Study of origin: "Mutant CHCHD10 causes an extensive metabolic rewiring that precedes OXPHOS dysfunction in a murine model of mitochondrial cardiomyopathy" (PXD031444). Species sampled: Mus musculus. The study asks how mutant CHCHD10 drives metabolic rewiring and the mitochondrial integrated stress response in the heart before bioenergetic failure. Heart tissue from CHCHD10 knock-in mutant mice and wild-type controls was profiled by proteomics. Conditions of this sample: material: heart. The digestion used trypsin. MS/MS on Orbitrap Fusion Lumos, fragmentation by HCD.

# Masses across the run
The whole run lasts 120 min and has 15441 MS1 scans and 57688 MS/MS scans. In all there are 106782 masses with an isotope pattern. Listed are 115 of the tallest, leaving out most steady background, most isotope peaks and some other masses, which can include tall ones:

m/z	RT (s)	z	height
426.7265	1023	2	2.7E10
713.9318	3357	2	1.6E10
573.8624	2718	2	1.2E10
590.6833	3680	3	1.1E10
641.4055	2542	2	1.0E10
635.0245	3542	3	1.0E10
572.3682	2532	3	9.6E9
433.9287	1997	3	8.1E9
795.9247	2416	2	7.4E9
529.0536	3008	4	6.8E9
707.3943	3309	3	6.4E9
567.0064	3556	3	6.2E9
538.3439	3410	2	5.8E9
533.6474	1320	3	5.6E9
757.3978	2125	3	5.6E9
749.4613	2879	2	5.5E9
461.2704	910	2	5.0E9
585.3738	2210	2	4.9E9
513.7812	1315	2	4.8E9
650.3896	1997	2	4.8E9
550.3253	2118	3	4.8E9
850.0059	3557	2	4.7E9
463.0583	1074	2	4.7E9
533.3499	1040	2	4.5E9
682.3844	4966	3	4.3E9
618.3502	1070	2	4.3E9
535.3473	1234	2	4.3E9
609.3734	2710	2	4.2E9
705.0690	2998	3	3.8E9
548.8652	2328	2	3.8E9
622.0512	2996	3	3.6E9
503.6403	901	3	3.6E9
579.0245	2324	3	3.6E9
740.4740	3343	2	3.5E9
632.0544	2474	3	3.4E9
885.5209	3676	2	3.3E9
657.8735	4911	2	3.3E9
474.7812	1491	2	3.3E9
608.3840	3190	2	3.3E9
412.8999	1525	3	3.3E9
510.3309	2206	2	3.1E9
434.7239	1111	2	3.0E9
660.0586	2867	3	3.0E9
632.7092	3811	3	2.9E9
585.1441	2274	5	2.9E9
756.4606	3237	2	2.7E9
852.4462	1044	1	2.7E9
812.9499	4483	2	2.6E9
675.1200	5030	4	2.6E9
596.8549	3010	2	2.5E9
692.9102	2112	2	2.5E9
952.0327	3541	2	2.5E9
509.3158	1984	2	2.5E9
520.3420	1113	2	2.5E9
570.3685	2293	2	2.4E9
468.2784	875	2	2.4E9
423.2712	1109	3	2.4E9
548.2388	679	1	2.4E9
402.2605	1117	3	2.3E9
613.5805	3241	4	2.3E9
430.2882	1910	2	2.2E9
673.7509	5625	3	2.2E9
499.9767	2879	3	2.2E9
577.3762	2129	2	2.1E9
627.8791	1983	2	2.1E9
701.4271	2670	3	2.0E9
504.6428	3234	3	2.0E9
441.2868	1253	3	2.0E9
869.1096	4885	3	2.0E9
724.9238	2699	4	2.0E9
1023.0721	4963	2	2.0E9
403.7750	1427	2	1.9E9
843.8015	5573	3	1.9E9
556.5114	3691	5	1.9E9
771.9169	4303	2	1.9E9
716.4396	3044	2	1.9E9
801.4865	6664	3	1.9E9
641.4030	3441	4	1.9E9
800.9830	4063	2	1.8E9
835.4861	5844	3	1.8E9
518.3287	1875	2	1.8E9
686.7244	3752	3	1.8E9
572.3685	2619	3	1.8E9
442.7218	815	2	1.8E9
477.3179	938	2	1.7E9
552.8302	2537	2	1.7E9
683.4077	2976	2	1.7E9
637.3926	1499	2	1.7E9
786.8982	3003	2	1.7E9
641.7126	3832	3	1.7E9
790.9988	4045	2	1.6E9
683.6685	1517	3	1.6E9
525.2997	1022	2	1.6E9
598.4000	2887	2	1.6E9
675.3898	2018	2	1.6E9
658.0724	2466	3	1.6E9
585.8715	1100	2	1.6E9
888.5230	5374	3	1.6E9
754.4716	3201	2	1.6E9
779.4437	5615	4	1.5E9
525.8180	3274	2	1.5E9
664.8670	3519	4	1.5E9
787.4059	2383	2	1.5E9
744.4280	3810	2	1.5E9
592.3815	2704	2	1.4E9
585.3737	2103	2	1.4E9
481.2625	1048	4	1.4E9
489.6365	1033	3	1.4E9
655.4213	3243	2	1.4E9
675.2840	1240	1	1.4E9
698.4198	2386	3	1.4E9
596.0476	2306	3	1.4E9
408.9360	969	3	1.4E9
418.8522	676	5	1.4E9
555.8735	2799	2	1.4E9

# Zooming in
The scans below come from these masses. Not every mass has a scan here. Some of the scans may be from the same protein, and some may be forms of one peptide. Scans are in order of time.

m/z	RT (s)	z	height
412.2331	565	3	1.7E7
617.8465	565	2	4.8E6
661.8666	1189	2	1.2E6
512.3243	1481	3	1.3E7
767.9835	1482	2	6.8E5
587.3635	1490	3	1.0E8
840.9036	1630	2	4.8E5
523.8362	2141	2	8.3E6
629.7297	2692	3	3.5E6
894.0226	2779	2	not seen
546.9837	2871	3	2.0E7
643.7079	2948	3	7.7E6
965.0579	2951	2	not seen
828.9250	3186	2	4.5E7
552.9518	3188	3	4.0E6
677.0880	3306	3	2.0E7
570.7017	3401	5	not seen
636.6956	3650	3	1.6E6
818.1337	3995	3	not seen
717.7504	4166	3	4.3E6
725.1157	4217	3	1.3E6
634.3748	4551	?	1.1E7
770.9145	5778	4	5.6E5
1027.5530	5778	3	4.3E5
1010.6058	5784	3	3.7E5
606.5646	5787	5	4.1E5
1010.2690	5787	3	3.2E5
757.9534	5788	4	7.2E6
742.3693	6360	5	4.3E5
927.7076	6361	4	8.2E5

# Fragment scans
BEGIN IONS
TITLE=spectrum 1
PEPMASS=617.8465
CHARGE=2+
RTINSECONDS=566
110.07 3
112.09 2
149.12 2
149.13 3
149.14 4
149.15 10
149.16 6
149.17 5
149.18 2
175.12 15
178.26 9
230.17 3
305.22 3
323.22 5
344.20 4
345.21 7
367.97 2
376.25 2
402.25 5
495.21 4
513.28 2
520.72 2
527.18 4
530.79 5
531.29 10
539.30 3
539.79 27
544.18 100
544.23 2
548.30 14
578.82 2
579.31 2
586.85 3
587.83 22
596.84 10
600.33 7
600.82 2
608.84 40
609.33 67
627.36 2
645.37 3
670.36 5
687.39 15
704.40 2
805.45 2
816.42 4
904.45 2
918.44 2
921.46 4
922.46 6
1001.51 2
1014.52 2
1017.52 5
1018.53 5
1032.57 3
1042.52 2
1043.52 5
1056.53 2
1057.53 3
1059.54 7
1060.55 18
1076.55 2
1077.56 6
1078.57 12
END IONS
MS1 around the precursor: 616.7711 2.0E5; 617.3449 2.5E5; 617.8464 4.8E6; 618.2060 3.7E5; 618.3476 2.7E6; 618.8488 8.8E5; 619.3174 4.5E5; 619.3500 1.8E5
Peak identities: y(1) (175.12); y(3) (402.25); y(4) (531.29); y(5) (687.39); y(5)²⁺ (344.20); b(1) (376.25); b(3) (548.30); b(4) (704.40); b(7)²⁺ (530.79); y(4)-H2O (513.28); y(5)-NH3 (670.36); b(5)-NH3 (816.42); parent-H2O²⁺ (608.84); parent-NH3²⁺ (609.33); imm. R-NH3 (112.09); cleaved tag (305.22)
Putative peptide: [TMTpro]-AGDREVQR
Probability: 99%
Protein: 26S proteasome regulatory subunit 6A (Psmc3, O88685)

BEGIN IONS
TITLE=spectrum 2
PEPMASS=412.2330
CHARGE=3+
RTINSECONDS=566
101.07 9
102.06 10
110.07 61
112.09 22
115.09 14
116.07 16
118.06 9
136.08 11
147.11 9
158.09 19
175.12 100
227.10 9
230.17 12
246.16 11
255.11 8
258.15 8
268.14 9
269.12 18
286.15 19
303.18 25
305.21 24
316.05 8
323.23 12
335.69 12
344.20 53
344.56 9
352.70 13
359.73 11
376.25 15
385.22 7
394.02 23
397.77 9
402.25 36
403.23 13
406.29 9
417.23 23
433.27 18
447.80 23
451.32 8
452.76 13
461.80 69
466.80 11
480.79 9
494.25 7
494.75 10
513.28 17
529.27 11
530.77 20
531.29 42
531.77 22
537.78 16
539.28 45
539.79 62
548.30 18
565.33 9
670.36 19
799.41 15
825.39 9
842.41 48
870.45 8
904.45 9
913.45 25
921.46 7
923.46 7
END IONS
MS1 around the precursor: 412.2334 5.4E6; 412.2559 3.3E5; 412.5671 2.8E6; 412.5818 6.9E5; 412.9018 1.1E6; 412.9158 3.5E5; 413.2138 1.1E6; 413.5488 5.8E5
The same neutral mass as scan 1, at another charge and at about the same time. The peaks in common include that scan's b(1), b(3), y(1), y(3), y(4) and y(5)²⁺.
Peak identities: y(1) (175.12); y(2) (303.18); y(3) (402.25); y(4) (531.29); y(5)²⁺ (344.20); y(6)³⁺ (268.14); b(1) (376.25); b(2) (433.27); b(3) (548.30); b(4)²⁺ (352.70); b(5)²⁺ (417.23); y(1)-NH3 (158.09); y(2)-NH3 (286.15); y(3)-NH3 (385.22); y(4)-H2O (513.28); y(5)-NH3 (670.36); y(5)-NH3²⁺ (335.69); y(7)-NH3 (842.41); imm. Q (101.07); imm. E (102.06); imm. R-NH3 (112.09); cleaved tag (305.21)
Putative peptide: [TMTpro]-AGDREVQR
Probability: 99%
Protein: 26S proteasome regulatory subunit 6A (Psmc3, O88685)

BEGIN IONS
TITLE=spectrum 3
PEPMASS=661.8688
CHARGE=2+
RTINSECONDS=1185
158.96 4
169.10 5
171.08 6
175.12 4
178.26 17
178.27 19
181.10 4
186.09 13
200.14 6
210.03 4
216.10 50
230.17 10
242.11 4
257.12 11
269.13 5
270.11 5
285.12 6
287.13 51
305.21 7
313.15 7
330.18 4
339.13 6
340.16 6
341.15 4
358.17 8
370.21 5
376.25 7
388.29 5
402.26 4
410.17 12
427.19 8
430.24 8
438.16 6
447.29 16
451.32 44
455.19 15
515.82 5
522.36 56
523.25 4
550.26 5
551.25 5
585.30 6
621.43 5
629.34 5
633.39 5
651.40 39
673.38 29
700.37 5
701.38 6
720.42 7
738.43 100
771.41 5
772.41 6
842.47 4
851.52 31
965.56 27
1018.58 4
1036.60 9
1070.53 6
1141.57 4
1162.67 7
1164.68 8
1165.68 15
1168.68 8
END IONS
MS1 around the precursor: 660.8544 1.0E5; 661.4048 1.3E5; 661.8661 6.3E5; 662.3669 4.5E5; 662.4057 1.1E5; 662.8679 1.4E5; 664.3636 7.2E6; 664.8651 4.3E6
Peak identities: y(1) (451.32); y(2) (522.36); y(3) (651.40); y(4) (738.43); y(5) (851.52); y(6) (965.56); y(7) (1036.60); b(2) (216.10); b(3) (287.13); b(4) (358.17); b(6) (585.30); y(3)-H2O (633.39); y(4)-H2O (720.42); y(7)-H2O (1018.58); b(3)-H2O (269.13); b(3)-NH3 (270.11); b(4)-H2O (340.16); b(4)-NH3 (341.15); b(5)-NH3 (455.19); a(4) (330.18); int. NA (186.09); int. NAA (257.12); int. AANL (370.21); cleaved tag (305.21)
Putative peptide: TNAANLSEAK[TMTpro]
Probability: 99%
Protein: Nebulin-related-anchoring protein (Nrap, Q80XB4)

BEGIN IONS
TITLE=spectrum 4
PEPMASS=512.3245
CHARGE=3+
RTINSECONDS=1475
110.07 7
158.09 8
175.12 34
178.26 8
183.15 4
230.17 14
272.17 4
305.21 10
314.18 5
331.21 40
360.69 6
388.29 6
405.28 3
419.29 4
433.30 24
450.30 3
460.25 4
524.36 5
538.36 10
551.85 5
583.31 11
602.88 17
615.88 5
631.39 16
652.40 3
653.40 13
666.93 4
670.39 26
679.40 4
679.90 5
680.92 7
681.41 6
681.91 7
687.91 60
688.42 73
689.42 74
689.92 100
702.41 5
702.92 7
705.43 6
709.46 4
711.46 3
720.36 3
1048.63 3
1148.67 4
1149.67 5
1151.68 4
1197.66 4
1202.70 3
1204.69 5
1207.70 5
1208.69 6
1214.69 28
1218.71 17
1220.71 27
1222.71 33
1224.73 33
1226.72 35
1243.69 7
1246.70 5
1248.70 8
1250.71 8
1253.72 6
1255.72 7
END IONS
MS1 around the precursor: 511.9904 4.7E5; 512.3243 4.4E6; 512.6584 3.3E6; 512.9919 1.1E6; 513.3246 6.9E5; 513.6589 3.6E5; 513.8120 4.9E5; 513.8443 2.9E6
Peak identities: y(1) (175.12); y(3) (331.21); y(4) (460.25); y(6) (670.39); y(7)²⁺ (551.85); b(2)²⁺ (433.30); b(4)²⁺ (538.36); b(5)²⁺ (602.88); b(6)²⁺ (631.39); y(1)-NH3 (158.09); y(3)-NH3 (314.18); a(1) (405.28); cleaved tag (305.21)
Putative peptide: [TMTpro]-QK[TMTpro]PIEGVR
Probability: 99%
Protein: Iron-sulfur cluster transfer protein NUBPL (Nubpl, Q9CWD8)

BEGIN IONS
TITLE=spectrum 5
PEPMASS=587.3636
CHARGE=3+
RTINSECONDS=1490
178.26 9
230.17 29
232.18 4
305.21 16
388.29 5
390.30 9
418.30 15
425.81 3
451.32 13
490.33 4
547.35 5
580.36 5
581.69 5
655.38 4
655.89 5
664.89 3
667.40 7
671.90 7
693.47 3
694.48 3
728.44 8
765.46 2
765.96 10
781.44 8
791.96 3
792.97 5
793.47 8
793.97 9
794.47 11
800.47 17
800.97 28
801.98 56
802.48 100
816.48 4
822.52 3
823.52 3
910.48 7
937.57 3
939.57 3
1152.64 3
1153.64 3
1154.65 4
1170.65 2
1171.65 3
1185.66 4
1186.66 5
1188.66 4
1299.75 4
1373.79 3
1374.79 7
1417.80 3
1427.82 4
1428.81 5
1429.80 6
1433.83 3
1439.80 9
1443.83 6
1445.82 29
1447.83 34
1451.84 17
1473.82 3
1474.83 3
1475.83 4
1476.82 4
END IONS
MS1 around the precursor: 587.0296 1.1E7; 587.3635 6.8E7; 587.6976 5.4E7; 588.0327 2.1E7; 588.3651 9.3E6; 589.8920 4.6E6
Peak identities: y(1) (451.32); y(2) (580.36); y(3) (667.40); y(4) (781.44); y(5) (910.48); y(6)²⁺ (671.90); b(1) (418.30); b(2)²⁺ (425.81); b(3)²⁺ (490.33); b(4)²⁺ (547.35); b(6)²⁺ (655.38); a(1) (390.30); parent-NH3³⁺ (581.69); cleaved tag (305.21); b(6)²⁺+i (655.89)
Putative peptide: [TMTpro]-IK[TMTpro]ENSEK[TMTpro]
Probability: 98%
Protein: 26S proteasome regulatory subunit 6A (Psmc3, O88685) (or a close relative)

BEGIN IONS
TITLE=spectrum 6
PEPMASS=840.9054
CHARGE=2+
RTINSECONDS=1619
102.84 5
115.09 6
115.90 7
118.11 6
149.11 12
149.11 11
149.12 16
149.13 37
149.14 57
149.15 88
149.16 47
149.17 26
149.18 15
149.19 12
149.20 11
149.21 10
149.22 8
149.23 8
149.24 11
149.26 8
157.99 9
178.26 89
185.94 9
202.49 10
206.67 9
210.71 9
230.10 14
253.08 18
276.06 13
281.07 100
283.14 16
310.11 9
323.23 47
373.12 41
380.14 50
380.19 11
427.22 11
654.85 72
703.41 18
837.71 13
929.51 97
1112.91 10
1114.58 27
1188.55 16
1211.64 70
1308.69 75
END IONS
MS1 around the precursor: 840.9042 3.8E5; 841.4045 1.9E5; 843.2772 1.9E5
Peak identities: none made
Putative peptide: no peptide assigned

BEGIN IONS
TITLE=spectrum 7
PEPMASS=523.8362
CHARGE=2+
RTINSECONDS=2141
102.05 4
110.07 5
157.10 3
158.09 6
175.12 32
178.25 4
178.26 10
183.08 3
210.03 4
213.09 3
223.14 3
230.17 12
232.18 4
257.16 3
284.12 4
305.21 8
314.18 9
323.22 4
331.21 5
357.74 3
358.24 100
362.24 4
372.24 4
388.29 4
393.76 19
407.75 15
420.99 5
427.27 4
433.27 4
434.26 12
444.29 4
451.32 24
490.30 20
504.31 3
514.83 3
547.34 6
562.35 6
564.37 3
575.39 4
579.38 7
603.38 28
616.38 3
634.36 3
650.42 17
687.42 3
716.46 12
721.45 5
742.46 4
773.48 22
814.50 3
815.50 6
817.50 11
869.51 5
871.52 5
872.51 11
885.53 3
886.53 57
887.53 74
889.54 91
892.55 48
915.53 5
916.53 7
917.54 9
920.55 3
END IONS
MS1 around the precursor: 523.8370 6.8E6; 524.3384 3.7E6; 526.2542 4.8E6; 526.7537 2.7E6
Peak identities: y(1) (175.12); y(3) (331.21); y(4) (444.29); b(1) (362.24); b(2) (490.30); b(3) (603.38); b(4) (716.46); b(5) (773.48); y(1)-NH3 (158.09); y(2)-NH3 (257.16); y(3)-NH3 (314.18); y(4)-NH3 (427.27); a(3) (575.39); parent-H2O²⁺ (514.83); cleaved tag (305.21)
Putative peptide: [TMTpro]-GQLIGVR
Probability: 99%
Protein: Nebulin-related-anchoring protein (Nrap, Q80XB4)

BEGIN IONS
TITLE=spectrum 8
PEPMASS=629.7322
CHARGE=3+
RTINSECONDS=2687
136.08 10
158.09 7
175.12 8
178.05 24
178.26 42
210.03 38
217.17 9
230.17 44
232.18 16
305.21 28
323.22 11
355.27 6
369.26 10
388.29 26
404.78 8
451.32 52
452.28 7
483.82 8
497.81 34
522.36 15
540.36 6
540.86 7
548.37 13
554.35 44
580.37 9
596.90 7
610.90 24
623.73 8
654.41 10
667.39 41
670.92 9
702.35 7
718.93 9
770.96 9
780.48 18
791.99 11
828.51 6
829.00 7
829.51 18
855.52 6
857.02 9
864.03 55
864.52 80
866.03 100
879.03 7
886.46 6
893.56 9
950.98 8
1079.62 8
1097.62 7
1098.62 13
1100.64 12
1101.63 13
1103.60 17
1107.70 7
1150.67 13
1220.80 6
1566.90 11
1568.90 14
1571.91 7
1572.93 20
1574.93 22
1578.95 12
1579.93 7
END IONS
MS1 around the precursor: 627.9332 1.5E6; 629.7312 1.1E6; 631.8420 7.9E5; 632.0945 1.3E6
Peak identities: y(1) (451.32); y(2) (580.37); y(3) (667.39); y(4) (780.48); y(5) (893.56); y(7) (1079.62); y(8) (1150.67); b(1)²⁺ (369.26); b(2)²⁺ (404.78); b(4)²⁺ (497.81); b(5) (1107.70); b(5)²⁺ (554.35); b(6) (1220.80); b(6)²⁺ (610.90); b(7)²⁺ (654.41); b(8)²⁺ (718.93); parent-H2O³⁺ (623.73); cleaved tag (305.21)
Putative peptide: [TMTpro]-K[TMTpro]AGELISEK[TMTpro]
Probability: 99%
Protein: Nebulin-related-anchoring protein (Nrap, Q80XB4)

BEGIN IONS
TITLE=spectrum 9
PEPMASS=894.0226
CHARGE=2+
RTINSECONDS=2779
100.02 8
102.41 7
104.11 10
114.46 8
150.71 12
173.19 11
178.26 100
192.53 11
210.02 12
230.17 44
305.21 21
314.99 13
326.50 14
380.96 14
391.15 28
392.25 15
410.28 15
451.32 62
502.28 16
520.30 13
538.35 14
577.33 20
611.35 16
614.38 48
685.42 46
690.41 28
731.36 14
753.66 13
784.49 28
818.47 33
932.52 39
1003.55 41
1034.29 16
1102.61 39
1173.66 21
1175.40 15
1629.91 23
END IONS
Peak identities: y(1) (451.32); y(2) (614.38); y(3) (685.42); y(4) (784.49); b(1) (392.25); b(2) (520.30); b(3) (577.33); b(4) (690.41); b(5) (818.47); b(6) (932.52); b(7) (1003.55); b(8) (1102.61); b(9) (1173.66); cleaved tag (305.21)
Putative peptide: [TMTpro]-SQGLQNAVAYK[TMTpro]
Probability: 99%
Protein: Nebulin-related-anchoring protein (Nrap, Q80XB4)

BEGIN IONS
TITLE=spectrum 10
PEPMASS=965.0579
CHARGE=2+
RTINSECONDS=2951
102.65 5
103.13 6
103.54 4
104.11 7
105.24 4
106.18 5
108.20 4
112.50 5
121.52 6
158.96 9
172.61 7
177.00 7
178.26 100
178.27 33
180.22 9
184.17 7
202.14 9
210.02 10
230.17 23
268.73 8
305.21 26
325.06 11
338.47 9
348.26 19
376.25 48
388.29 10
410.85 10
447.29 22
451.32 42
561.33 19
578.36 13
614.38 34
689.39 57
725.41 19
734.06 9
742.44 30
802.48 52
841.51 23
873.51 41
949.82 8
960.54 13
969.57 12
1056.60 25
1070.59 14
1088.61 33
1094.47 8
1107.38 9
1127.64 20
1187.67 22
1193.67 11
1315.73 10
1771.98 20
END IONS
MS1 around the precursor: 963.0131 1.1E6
Peak identities: y(1) (451.32); y(2) (614.38); y(3) (742.44); y(4) (841.51); y(5) (969.57); y(6) (1056.60); y(7) (1127.64); b(1) (376.25); b(2) (447.29); b(3) (561.33); b(4) (689.39); b(5) (802.48); b(6) (873.51); b(7) (960.54); b(8) (1088.61); b(9) (1187.67); b(10) (1315.73); y(3)-NH3 (725.41); b(8)-H2O (1070.59); a(1) (348.26); cleaved tag (305.21)
Putative peptide: [TMTpro]-AANQLASQVQYK[TMTpro]
Probability: 99%
Protein: Nebulin-related-anchoring protein (Nrap, Q80XB4)

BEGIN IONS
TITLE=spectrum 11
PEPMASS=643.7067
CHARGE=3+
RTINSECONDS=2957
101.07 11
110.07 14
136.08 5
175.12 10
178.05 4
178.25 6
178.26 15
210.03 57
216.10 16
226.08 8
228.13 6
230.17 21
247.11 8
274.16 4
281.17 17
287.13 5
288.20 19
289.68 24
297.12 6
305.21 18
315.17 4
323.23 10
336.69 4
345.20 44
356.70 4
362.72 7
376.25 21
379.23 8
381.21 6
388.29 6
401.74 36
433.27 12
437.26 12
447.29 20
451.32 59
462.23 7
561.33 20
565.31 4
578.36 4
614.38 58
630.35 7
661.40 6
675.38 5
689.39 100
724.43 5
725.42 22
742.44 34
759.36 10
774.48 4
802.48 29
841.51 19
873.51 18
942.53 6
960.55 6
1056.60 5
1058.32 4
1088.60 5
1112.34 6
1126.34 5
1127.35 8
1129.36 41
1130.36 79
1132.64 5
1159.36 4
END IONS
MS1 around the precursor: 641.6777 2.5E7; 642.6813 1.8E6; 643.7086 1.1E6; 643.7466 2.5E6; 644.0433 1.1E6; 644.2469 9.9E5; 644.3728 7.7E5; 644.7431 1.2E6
Same neutral mass as scan 10, at another charge and at about the same time. Recurring here: that scan's b(6), b(7), b(8), y(1), y(2), y(3), y(4) and y(6).
Peak identities: y(1) (451.32); y(2) (614.38); y(3) (742.44); y(4) (841.51); y(6) (1056.60); b(1) (376.25); b(2) (447.29); b(3) (561.33); b(4) (689.39); b(5) (802.48); b(6) (873.51); b(7) (960.55); b(8) (1088.60); y(3)-H2O (724.43); y(3)-NH3 (725.42); b(7)-H2O (942.53); a(4) (661.40); a(5) (774.48); int. SQ (216.10); int. QV (228.13); int. ASQ (287.13); int. SQV (315.17); imm. Q (101.07); imm. Y (136.08); cleaved tag (305.21)
Putative peptide: [TMTpro]-AANQLASQVQYK[TMTpro]
Probability: 99%
Protein: Nebulin-related-anchoring protein (Nrap, Q80XB4)

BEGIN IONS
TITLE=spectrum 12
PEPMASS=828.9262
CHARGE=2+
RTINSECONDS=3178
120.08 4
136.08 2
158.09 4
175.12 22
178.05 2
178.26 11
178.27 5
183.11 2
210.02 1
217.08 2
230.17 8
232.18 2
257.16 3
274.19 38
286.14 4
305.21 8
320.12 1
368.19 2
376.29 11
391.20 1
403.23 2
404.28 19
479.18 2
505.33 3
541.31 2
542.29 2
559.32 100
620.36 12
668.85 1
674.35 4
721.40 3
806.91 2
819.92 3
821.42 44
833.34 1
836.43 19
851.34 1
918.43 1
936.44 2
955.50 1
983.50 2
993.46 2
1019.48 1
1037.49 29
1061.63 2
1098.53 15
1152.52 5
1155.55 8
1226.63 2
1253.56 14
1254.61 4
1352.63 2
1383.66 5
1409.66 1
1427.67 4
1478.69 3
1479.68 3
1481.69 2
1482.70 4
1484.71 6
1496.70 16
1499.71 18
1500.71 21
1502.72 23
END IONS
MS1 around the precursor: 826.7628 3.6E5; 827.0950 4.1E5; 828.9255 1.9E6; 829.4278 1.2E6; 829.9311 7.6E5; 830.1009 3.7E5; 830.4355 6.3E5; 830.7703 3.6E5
Peak identities: y(1) (175.12); y(2) (274.19); y(3) (403.23); y(5) (559.32); y(6) (674.35); y(7) (821.42); y(8) (936.44); y(9) (1037.49); y(10) (1152.52); y(11) (1253.56); b(1) (404.28); b(2) (505.33); b(3) (620.36); b(4) (721.40); b(5) (836.43); b(6) (983.50); b(7) (1098.53); b(8) (1155.55); b(9) (1254.61); b(10) (1383.66); y(1)-NH3 (158.09); y(2)-NH3 (257.16); y(5)-H2O (541.31); y(5)-NH3 (542.29); y(8)-H2O (918.43); y(9)-H2O (1019.48); a(1) (376.29); a(6) (955.50); a(9) (1226.63); parent-H2O²⁺ (819.92); int. TD (217.08); int. GVE (286.14); int. FDG (320.12); int. DTDF (479.18); imm. F (120.08); cleaved tag (305.21)
Putative peptide: [TMTpro]-VTDTDFDGVEVR
Probability: 99%
Protein: Neutral cholesterol ester hydrolase 1 (Nceh1, Q8BLF1)

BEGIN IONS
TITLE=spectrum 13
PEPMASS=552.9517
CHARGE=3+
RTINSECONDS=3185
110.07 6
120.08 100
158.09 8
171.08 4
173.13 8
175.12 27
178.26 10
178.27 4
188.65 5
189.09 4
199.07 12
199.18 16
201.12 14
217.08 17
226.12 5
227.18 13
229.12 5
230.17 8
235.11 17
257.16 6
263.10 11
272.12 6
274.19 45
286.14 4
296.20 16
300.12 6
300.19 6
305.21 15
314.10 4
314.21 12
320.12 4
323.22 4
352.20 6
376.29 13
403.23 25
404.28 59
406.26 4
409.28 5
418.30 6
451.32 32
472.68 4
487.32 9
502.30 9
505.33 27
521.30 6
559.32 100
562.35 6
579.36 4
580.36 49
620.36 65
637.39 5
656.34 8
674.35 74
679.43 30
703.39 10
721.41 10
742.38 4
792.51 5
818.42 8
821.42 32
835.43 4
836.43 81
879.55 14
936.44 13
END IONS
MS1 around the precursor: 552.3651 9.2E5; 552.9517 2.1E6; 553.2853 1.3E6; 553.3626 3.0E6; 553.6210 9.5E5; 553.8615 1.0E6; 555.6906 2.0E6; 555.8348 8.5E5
The same neutral mass as scan 12, at another charge and at about the same time. Shared peaks include scan 12's b(5), y(1), y(2), y(3), y(5), y(6), y(7) and y(8).
Peak identities: y(1) (175.12); y(2) (274.19); y(3) (403.23); y(4) (502.30); y(5) (559.32); y(6) (674.35); y(7) (821.42); y(8) (936.44); b(1) (404.28); b(2) (505.33); b(3) (620.36); b(4) (721.41); b(5) (836.43); y(1)-NH3 (158.09); y(2)-NH3 (257.16); y(6)-H2O (656.34); b(2)-H2O (487.32); b(4)-H2O (703.39); b(5)-H2O (818.42); a(1) (376.29); int. TD-CO (189.09); int. TD-H2O (199.07); int. VE-CO (201.12); int. TD (217.08); int. VE (229.12); int. DF-CO (235.11); int. DF (263.10); int. DGV (272.12); int. GVE (286.14); int. FDG (320.12); imm. F (120.08); cleaved tag (305.21)
Putative peptide: [TMTpro]-VTDTDFDGVEVR
Probability: 99%
Protein: Neutral cholesterol ester hydrolase 1 (Nceh1, Q8BLF1)

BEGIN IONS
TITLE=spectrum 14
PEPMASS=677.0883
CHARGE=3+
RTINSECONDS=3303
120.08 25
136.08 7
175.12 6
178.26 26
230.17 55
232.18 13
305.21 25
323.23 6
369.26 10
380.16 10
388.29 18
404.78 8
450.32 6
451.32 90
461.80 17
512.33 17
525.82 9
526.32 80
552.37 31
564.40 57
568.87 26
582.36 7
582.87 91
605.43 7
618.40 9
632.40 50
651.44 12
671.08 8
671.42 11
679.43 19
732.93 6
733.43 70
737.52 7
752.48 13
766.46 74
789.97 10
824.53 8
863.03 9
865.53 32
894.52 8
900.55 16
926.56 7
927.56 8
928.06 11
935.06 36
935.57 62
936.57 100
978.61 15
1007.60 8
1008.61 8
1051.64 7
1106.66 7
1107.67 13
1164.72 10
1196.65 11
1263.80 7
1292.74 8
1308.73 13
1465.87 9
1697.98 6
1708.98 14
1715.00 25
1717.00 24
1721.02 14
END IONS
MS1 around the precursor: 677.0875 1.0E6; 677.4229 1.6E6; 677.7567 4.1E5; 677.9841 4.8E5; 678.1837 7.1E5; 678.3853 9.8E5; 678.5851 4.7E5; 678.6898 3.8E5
Peak identities: y(1) (451.32); y(2) (564.40); y(3) (679.43); y(4) (766.46); y(5) (865.53); y(6) (978.61); y(7) (1107.67); y(9) (1292.74); b(1) (737.52); b(1)²⁺ (369.26); b(2)²⁺ (404.78); b(3)²⁺ (461.80); b(4) (1051.64); b(4)²⁺ (526.32); b(5) (1164.72); b(5)²⁺ (582.87); b(6) (1263.80); b(6)²⁺ (632.40); b(8) (1465.87); b(8)²⁺ (733.43); b(9)²⁺ (789.97); parent-H2O³⁺ (671.08); parent-NH3³⁺ (671.42); cleaved tag (305.21)
Putative peptide: [TMTpro]-K[TMTpro]ANELVSDIK[TMTpro]
Probability: 99%
Protein: Nebulin-related-anchoring protein (Nrap, Q80XB4)

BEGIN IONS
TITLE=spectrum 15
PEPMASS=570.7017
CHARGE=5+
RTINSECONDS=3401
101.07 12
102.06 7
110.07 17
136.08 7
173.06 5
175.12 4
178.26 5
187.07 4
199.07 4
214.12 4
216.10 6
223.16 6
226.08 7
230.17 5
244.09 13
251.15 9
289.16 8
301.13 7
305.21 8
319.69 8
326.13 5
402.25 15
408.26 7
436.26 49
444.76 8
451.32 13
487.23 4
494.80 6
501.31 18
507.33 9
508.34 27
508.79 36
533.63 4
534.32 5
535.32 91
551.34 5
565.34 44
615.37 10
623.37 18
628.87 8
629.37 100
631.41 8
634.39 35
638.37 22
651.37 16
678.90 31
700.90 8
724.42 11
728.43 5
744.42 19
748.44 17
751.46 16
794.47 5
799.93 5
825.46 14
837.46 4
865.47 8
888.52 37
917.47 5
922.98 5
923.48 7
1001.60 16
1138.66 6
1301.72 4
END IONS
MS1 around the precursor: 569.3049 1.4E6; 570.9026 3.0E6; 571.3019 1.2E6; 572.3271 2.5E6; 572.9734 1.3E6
Peak identities: y(1) (175.12); y(3) (289.16); y(4) (402.25); y(5) (501.31); y(6) (638.37); y(6)²⁺ (319.69); y(7) (751.46); y(8) (888.52); y(8)²⁺ (444.76); y(9) (1001.60); y(10) (1138.66); y(11) (1301.72); y(11)²⁺ (651.37); y(12)²⁺ (700.90); y(13)²⁺ (744.42); y(16)²⁺ (865.47); y(17)²⁺ (922.98); b(1) (436.26); b(2) (535.32); b(3) (634.39); b(4) (748.44); y(14)-NH3²⁺ (799.93); b(6)-NH3 (917.47); a(1) (408.26); a(2) (507.33); int. DG (173.06); int. EG (187.07); int. VN (214.12); int. QS (216.10); int. HI-CO (223.16); int. NE-H2O (226.08); int. NE (244.09); int. HI (251.15); int. YH (301.13); int. SVYH (487.23); imm. Q (101.07); imm. E (102.06); imm. H (110.07); imm. Y (136.08); cleaved tag (305.21); y(17)²⁺+i (923.48)
Putative peptide: [TMTpro]-MVVNEGADGGQSVYHIHLHVLGGR
Probability: 99%
Protein: Adenosine 5'-monophosphoramidase HINT1 (Hint1, P70349)

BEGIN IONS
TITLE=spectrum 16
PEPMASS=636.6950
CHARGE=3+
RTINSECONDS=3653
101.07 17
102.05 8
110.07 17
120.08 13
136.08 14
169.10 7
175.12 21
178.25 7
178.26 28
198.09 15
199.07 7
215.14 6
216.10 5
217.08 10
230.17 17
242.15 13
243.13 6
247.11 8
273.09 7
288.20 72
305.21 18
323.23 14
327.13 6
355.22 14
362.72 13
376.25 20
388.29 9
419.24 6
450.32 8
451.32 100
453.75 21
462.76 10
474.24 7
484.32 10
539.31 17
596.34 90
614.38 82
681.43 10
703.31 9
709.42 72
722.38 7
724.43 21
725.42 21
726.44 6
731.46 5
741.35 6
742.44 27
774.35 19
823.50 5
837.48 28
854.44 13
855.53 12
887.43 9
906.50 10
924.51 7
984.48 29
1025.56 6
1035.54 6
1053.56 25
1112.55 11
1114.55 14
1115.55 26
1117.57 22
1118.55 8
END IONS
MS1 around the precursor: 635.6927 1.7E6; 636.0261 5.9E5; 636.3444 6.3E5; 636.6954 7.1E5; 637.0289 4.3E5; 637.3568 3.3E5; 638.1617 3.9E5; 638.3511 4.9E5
Peak identities: y(1) (451.32); y(2) (614.38); y(3) (742.44); y(4) (855.53); b(1) (376.25); b(2) (539.31); b(3) (596.34); b(4) (709.42); b(5) (837.48); b(6) (924.51); b(7) (1053.56); y(3)-H2O (724.43); y(3)-NH3 (725.42); b(6)-H2O (906.50); b(7)-H2O (1035.54); a(4) (681.43); a(7) (1025.56); int. QS-H2O (198.09); int. SE-H2O (199.07); int. EL-CO (215.14); int. QS (216.10); int. SE (217.08); int. LQ (242.15); int. EL (243.13); imm. Q (101.07); imm. E (102.05); imm. Y (136.08); cleaved tag (305.21)
Putative peptide: [TMTpro]-AYGLQSELQYK[TMTpro]
Probability: 99%
Protein: Nebulin-related-anchoring protein (Nrap, Q80XB4)

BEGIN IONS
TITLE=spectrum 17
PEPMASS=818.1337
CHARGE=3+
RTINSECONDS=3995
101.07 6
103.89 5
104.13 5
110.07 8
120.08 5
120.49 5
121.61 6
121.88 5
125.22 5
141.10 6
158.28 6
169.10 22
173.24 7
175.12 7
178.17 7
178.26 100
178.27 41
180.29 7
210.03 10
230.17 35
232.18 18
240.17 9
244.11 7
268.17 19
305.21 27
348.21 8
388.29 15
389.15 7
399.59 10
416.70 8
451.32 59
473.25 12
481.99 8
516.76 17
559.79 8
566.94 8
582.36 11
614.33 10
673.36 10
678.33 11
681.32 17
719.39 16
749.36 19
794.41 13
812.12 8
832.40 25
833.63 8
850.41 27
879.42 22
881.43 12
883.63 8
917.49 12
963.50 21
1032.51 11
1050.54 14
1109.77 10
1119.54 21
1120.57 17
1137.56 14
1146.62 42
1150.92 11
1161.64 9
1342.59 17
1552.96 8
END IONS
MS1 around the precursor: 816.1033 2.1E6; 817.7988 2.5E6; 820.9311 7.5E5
Peak identities: y(1) (451.32); y(2) (883.63); y(4) (1109.77); b(3) (681.32); b(4) (794.41); b(5) (881.43); b(9) (1342.59); parent-NH3³⁺ (812.12); cleaved tag (305.21)
Putative peptide: [TMTpro]-SC[Carbamidomethyl]ELSC[Carbamidomethyl]SVDLLK[TMTpro]K[TMTpro] selected as M+1
Probability: 99%
Protein: Filamin-A-interacting protein 1 (Filip1, Q9CS72)

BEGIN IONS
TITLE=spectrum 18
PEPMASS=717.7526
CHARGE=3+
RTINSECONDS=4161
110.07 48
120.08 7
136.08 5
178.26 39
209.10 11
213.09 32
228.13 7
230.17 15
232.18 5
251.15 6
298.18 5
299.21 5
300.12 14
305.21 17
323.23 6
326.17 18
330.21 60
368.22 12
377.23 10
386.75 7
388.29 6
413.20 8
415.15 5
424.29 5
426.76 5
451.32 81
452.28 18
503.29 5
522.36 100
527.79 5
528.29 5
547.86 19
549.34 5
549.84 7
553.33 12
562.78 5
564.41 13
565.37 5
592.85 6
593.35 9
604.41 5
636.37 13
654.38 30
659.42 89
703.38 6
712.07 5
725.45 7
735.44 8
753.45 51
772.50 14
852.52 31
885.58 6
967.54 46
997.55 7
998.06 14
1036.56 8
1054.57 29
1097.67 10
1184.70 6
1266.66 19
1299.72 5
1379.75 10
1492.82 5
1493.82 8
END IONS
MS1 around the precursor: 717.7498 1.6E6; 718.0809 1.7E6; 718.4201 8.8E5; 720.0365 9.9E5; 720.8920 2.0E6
Peak identities: y(1) (451.32); y(2) (522.36); y(3) (659.42); y(3)²⁺ (330.21); y(4) (772.50); y(4)²⁺ (386.75); y(5) (885.58); y(7) (1097.67); y(7)²⁺ (549.34); y(8) (1184.70); y(8)²⁺ (592.85); y(9) (1299.72); b(1) (452.28); b(2) (553.33); b(3) (654.38); b(4) (753.45); b(5) (852.52); b(6) (967.54); b(7) (1054.57); b(9) (1266.66); b(10) (1379.75); b(11) (1492.82); b(3)-H2O (636.37); b(4)-H2O (735.44); b(7)-H2O (1036.56); a(1) (424.29); a(4) (725.45); parent-NH3³⁺ (712.07); int. HA (209.10); int. PD (213.09); int. IH (251.15); int. DSP (300.12); int. PDL (326.17); int. SPDL (413.20); int. DSPD (415.15); imm. H (110.07); imm. F (120.08); cleaved tag (305.21); y(8)²⁺+i (593.35); b(11)+i (1493.82)
Putative peptide: [TMTpro]-FTTVVDSPDLIHAK[TMTpro]
Probability: 99%
Protein: Nebulin-related-anchoring protein (Nrap, Q80XB4)

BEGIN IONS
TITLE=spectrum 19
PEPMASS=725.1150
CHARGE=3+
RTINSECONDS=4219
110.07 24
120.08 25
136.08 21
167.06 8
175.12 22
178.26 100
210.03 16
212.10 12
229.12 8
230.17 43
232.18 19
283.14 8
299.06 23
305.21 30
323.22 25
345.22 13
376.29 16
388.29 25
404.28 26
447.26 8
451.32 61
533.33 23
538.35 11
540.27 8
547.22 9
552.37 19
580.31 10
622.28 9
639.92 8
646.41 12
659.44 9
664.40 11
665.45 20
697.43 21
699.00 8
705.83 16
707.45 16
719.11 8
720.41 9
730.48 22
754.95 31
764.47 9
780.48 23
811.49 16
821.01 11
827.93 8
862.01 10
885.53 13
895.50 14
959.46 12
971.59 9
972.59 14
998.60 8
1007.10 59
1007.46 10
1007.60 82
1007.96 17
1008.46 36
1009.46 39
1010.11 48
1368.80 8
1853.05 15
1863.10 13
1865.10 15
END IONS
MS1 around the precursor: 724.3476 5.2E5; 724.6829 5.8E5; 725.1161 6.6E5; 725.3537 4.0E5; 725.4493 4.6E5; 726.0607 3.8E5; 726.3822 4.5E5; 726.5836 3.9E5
Peak identities: y(1) (451.32); y(2) (552.37); y(3) (665.45); y(4) (780.48); y(5) (895.50); y(6)²⁺ (664.40); y(8)²⁺ (764.47); y(9)²⁺ (821.01); y(10)²⁺ (885.53); b(1) (404.28); b(2) (533.33); b(3) (646.41); b(6)²⁺ (639.92); b(7)²⁺ (697.43); b(8)²⁺ (754.95); b(9)²⁺ (811.49); b(10)²⁺ (862.01); a(1) (376.29); parent-H2O³⁺ (719.11); cleaved tag (305.21)
Putative peptide: [TMTpro]-VELSLK[TMTpro]DDLTK[TMTpro]
Probability: 99%
Protein: Filamin-A-interacting protein 1 (Filip1, Q9CS72)

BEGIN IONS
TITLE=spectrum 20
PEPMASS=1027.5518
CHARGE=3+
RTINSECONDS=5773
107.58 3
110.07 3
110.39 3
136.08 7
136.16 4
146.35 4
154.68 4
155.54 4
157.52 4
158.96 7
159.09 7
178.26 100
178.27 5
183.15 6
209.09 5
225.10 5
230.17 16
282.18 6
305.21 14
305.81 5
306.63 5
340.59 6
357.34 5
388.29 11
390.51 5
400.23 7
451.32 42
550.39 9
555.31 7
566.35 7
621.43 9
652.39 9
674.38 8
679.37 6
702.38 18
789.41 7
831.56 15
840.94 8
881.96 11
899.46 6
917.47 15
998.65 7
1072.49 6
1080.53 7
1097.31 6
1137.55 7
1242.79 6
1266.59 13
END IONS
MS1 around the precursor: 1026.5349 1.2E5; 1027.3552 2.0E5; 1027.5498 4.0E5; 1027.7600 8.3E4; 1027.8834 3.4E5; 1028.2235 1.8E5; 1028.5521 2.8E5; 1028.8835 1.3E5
Peak identities: y(1) (451.32); y(2) (566.35); y(3) (998.65); y(5) (1242.79); b(2) (555.31); b(3) (702.38); b(4) (789.41); b(5) (917.47); b(6) (1080.53); b(7) (1137.55); b(8) (1266.59); b(5)-H2O (899.46); a(3) (674.38); imm. Y (136.08); cleaved tag (305.21)
Putative peptide: [TMTpro]-SYFSQYGEVVDC[Carbamidomethyl]VIMK[TMTpro]DK[TMTpro]
Probability: 99%
Protein: DAZ-associated protein 1 (Dazap1, Q9JII5)

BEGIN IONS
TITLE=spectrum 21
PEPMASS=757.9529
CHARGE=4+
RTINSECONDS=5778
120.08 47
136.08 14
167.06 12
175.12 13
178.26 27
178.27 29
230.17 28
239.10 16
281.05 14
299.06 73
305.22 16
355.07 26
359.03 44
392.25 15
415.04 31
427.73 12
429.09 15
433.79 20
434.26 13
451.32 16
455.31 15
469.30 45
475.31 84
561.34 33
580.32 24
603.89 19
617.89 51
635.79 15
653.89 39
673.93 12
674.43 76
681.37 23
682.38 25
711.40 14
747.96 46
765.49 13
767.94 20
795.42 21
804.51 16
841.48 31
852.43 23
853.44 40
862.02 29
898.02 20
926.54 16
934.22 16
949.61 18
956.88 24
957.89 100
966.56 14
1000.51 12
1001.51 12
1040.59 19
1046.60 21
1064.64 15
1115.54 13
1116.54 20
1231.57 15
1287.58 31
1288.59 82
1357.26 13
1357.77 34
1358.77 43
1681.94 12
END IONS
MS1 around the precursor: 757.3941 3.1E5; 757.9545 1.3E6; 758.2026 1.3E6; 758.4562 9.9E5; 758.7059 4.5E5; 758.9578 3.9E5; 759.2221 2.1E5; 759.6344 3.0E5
Peak identities: y(1) (175.12); y(4) (765.49); y(6) (949.61); y(6)²⁺ (475.31); y(7) (1064.64); y(9)²⁺ (653.89); y(10)²⁺ (711.40); y(11)²⁺ (767.94); y(12) (1681.94); y(12)²⁺ (841.48); y(13)²⁺ (898.02); y(16)²⁺ (1046.60); b(1) (434.26); b(2)²⁺ (433.79); b(3)²⁺ (469.30); b(5)²⁺ (561.34); b(6)²⁺ (617.89); b(7)²⁺ (674.43); b(8)²⁺ (747.96); b(9)²⁺ (804.51); b(10)²⁺ (862.02); b(11)²⁺ (926.54); b(13)²⁺ (1040.59); imm. F (120.08); cleaved tag (305.22)
Putative peptide: [TMTpro]-EK[TMTpro]APSIIFIDELDAIGTK[TMTpro]R
Probability: 99%
Protein: 26S proteasome regulatory subunit 6A (Psmc3, O88685)

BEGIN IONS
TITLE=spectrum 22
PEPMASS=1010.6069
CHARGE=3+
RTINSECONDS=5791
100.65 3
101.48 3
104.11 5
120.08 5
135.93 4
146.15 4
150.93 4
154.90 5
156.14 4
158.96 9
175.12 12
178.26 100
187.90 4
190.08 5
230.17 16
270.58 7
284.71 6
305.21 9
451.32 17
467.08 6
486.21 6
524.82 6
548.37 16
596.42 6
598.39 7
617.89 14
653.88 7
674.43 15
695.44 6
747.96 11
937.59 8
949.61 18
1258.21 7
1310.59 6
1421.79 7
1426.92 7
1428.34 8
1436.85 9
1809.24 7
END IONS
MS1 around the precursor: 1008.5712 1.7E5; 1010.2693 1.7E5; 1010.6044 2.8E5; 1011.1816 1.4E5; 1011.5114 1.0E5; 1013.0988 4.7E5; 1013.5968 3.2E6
Peak identities: y(1) (175.12); y(6) (949.61); y(9)²⁺ (653.88); y(10) (1421.79); b(3) (937.59); b(6)²⁺ (617.89); b(7)²⁺ (674.43); b(8)²⁺ (747.96); imm. F (120.08); cleaved tag (305.21)
Putative peptide: [TMTpro]-EK[TMTpro]APSIIFIDELDAIGTK[TMTpro]R selected as M+1
Probability: 90%
Protein: 26S proteasome regulatory subunit 6A (Psmc3, O88685)

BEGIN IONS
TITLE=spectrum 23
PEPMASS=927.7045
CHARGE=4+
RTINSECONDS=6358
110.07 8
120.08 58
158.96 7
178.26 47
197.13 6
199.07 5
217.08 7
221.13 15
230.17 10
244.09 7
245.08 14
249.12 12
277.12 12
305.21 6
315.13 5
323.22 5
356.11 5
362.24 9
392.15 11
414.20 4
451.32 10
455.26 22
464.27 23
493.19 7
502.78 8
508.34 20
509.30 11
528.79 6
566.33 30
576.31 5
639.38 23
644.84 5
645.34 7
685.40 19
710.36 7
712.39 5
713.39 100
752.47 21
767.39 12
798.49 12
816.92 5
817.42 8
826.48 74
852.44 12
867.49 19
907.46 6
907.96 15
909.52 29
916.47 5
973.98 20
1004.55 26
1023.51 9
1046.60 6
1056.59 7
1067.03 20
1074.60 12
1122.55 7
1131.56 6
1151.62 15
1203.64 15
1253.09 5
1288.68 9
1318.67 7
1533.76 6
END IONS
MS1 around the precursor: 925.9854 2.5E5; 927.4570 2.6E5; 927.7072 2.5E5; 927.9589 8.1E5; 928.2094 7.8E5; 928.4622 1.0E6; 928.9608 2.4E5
Peak identities: y(1) (451.32); y(2) (508.34); y(3) (639.38); y(4) (752.47); y(5) (867.49); y(6) (1004.55); y(6)²⁺ (502.78); y(7) (1151.62); y(7)²⁺ (576.31); y(8) (1288.68); y(8)²⁺ (644.84); y(9)²⁺ (710.36); y(10) (1533.76); y(10)²⁺ (767.39); y(11)²⁺ (816.92); y(12)²⁺ (852.44); y(13)²⁺ (916.47); y(14)²⁺ (973.98); y(15)²⁺ (1023.51); y(16)²⁺ (1067.03); y(19)²⁺ (1253.09); b(1) (362.24); b(2) (509.30); b(3) (566.33); b(4) (713.39); b(5) (826.48); b(7) (1074.60); b(8) (1203.64); b(9) (1318.67); y(13)-H2O²⁺ (907.46); y(13)-NH3²⁺ (907.96); y(17)-NH3²⁺ (1122.55); b(6)-H2O (909.52); b(7)-H2O (1056.59); a(4) (685.40); a(5) (798.49); a(7) (1046.60); int. ED-CO (217.08); int. TF-CO (221.13); int. DQ (244.09); int. ED (245.08); int. TF (249.12); int. FE (277.12); int. DQA (315.13); int. FED (392.15); int. VDQA (414.20); int. TFED (493.19); imm. H (110.07); imm. F (120.08); cleaved tag (305.21); y(8)²⁺+i (645.34); y(11)²⁺+i (817.42)
Putative peptide: [TMTpro]-GFGFITFEDEQSVDQAVNMHFHDIMGK[TMTpro]
Probability: 90%
Protein: DAZ-associated protein 1 (Dazap1, Q9JII5)

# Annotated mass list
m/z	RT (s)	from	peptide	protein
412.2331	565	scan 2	[TMTpro]-AGDREVQR	Psmc3
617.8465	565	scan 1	[TMTpro]-AGDREVQR	Psmc3
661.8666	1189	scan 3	TNAANLSEAK[TMTpro]	Nrap
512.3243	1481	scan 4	[TMTpro]-QK[TMTpro]PIEGVR	Nubpl
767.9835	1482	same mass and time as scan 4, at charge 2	[TMTpro]-QK[TMTpro]PIEGVR	Nubpl
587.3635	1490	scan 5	[TMTpro]-IK[TMTpro]ENSEK[TMTpro]	Psmc3 (or a close relative)
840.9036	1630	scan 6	no label	-
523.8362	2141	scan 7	[TMTpro]-GQLIGVR	Nrap
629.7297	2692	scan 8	[TMTpro]-K[TMTpro]AGELISEK[TMTpro]	Nrap
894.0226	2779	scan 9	[TMTpro]-SQGLQNAVAYK[TMTpro]	Nrap
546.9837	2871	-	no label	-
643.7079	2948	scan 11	[TMTpro]-AANQLASQVQYK[TMTpro]	Nrap
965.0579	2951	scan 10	[TMTpro]-AANQLASQVQYK[TMTpro]	Nrap
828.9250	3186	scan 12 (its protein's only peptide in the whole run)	[TMTpro]-VTDTDFDGVEVR	Nceh1 (rests on one peptide)
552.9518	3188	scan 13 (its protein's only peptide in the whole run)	[TMTpro]-VTDTDFDGVEVR	Nceh1 (rests on one peptide)
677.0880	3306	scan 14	[TMTpro]-K[TMTpro]ANELVSDIK[TMTpro]	Nrap
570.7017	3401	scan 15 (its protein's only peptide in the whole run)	[TMTpro]-MVVNEGADGGQSVYHIHLHVLGGR	Hint1 (rests on one peptide)
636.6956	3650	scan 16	[TMTpro]-AYGLQSELQYK[TMTpro]	Nrap
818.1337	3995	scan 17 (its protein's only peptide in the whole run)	[TMTpro]-SC[Carbamidomethyl]ELSC[Carbamidomethyl]SVDLLK[TMTpro]K[TMTpro] selected as M+1	Filip1 (rests on one peptide)
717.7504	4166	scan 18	[TMTpro]-FTTVVDSPDLIHAK[TMTpro]	Nrap
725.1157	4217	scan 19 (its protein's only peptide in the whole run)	[TMTpro]-VELSLK[TMTpro]DDLTK[TMTpro]	Filip1 (rests on one peptide)
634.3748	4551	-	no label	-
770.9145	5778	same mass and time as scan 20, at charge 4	[TMTpro]-SYFSQYGEVVDC[Carbamidomethyl]VIMK[TMTpro]DK[TMTpro]	Dazap1
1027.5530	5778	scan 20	[TMTpro]-SYFSQYGEVVDC[Carbamidomethyl]VIMK[TMTpro]DK[TMTpro]	Dazap1
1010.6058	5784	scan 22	[TMTpro]-EK[TMTpro]APSIIFIDELDAIGTK[TMTpro]R selected as M+1	Psmc3
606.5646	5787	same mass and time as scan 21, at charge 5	[TMTpro]-EK[TMTpro]APSIIFIDELDAIGTK[TMTpro]R	Psmc3
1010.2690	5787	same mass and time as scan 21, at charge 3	[TMTpro]-EK[TMTpro]APSIIFIDELDAIGTK[TMTpro]R	Psmc3
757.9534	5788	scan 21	[TMTpro]-EK[TMTpro]APSIIFIDELDAIGTK[TMTpro]R	Psmc3
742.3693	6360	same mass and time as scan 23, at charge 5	[TMTpro]-GFGFITFEDEQSVDQAVNMHFHDIMGK[TMTpro]	Dazap1
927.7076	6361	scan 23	[TMTpro]-GFGFITFEDEQSVDQAVNMHFHDIMGK[TMTpro]	Dazap1

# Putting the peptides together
- Scans 1, 2, 5, 21 and 22: 3 peptides of 26S proteasome regulatory subunit 6A (Psmc3, O88685). These scans cover residues 76-82, 280-298 and 304-311 of its 442 residues. 1 of the peptides could also come from a close relative.
- Scans 3, 7, 8, 9, 10, 11, 14, 16 and 18: 8 peptides of Nebulin-related-anchoring protein (Nrap, Q80XB4). These scans cover residues 181-192, 321-330, 671-681, 739-749, 948-956, 1259-1268, 1314-1320 and 1453-1466 of its 1728 residues.
- Scans 17 and 19: 2 peptides of Filamin-A-interacting protein 1 (Filip1, Q9CS72). These scans cover residues 490-500 and 586-598 of its 1214 residues.
- Scans 20 and 23: 2 peptides of DAZ-associated protein 1 (Dazap1, Q9JII5). These scans cover residues 28-45 and 155-181 of its 406 residues.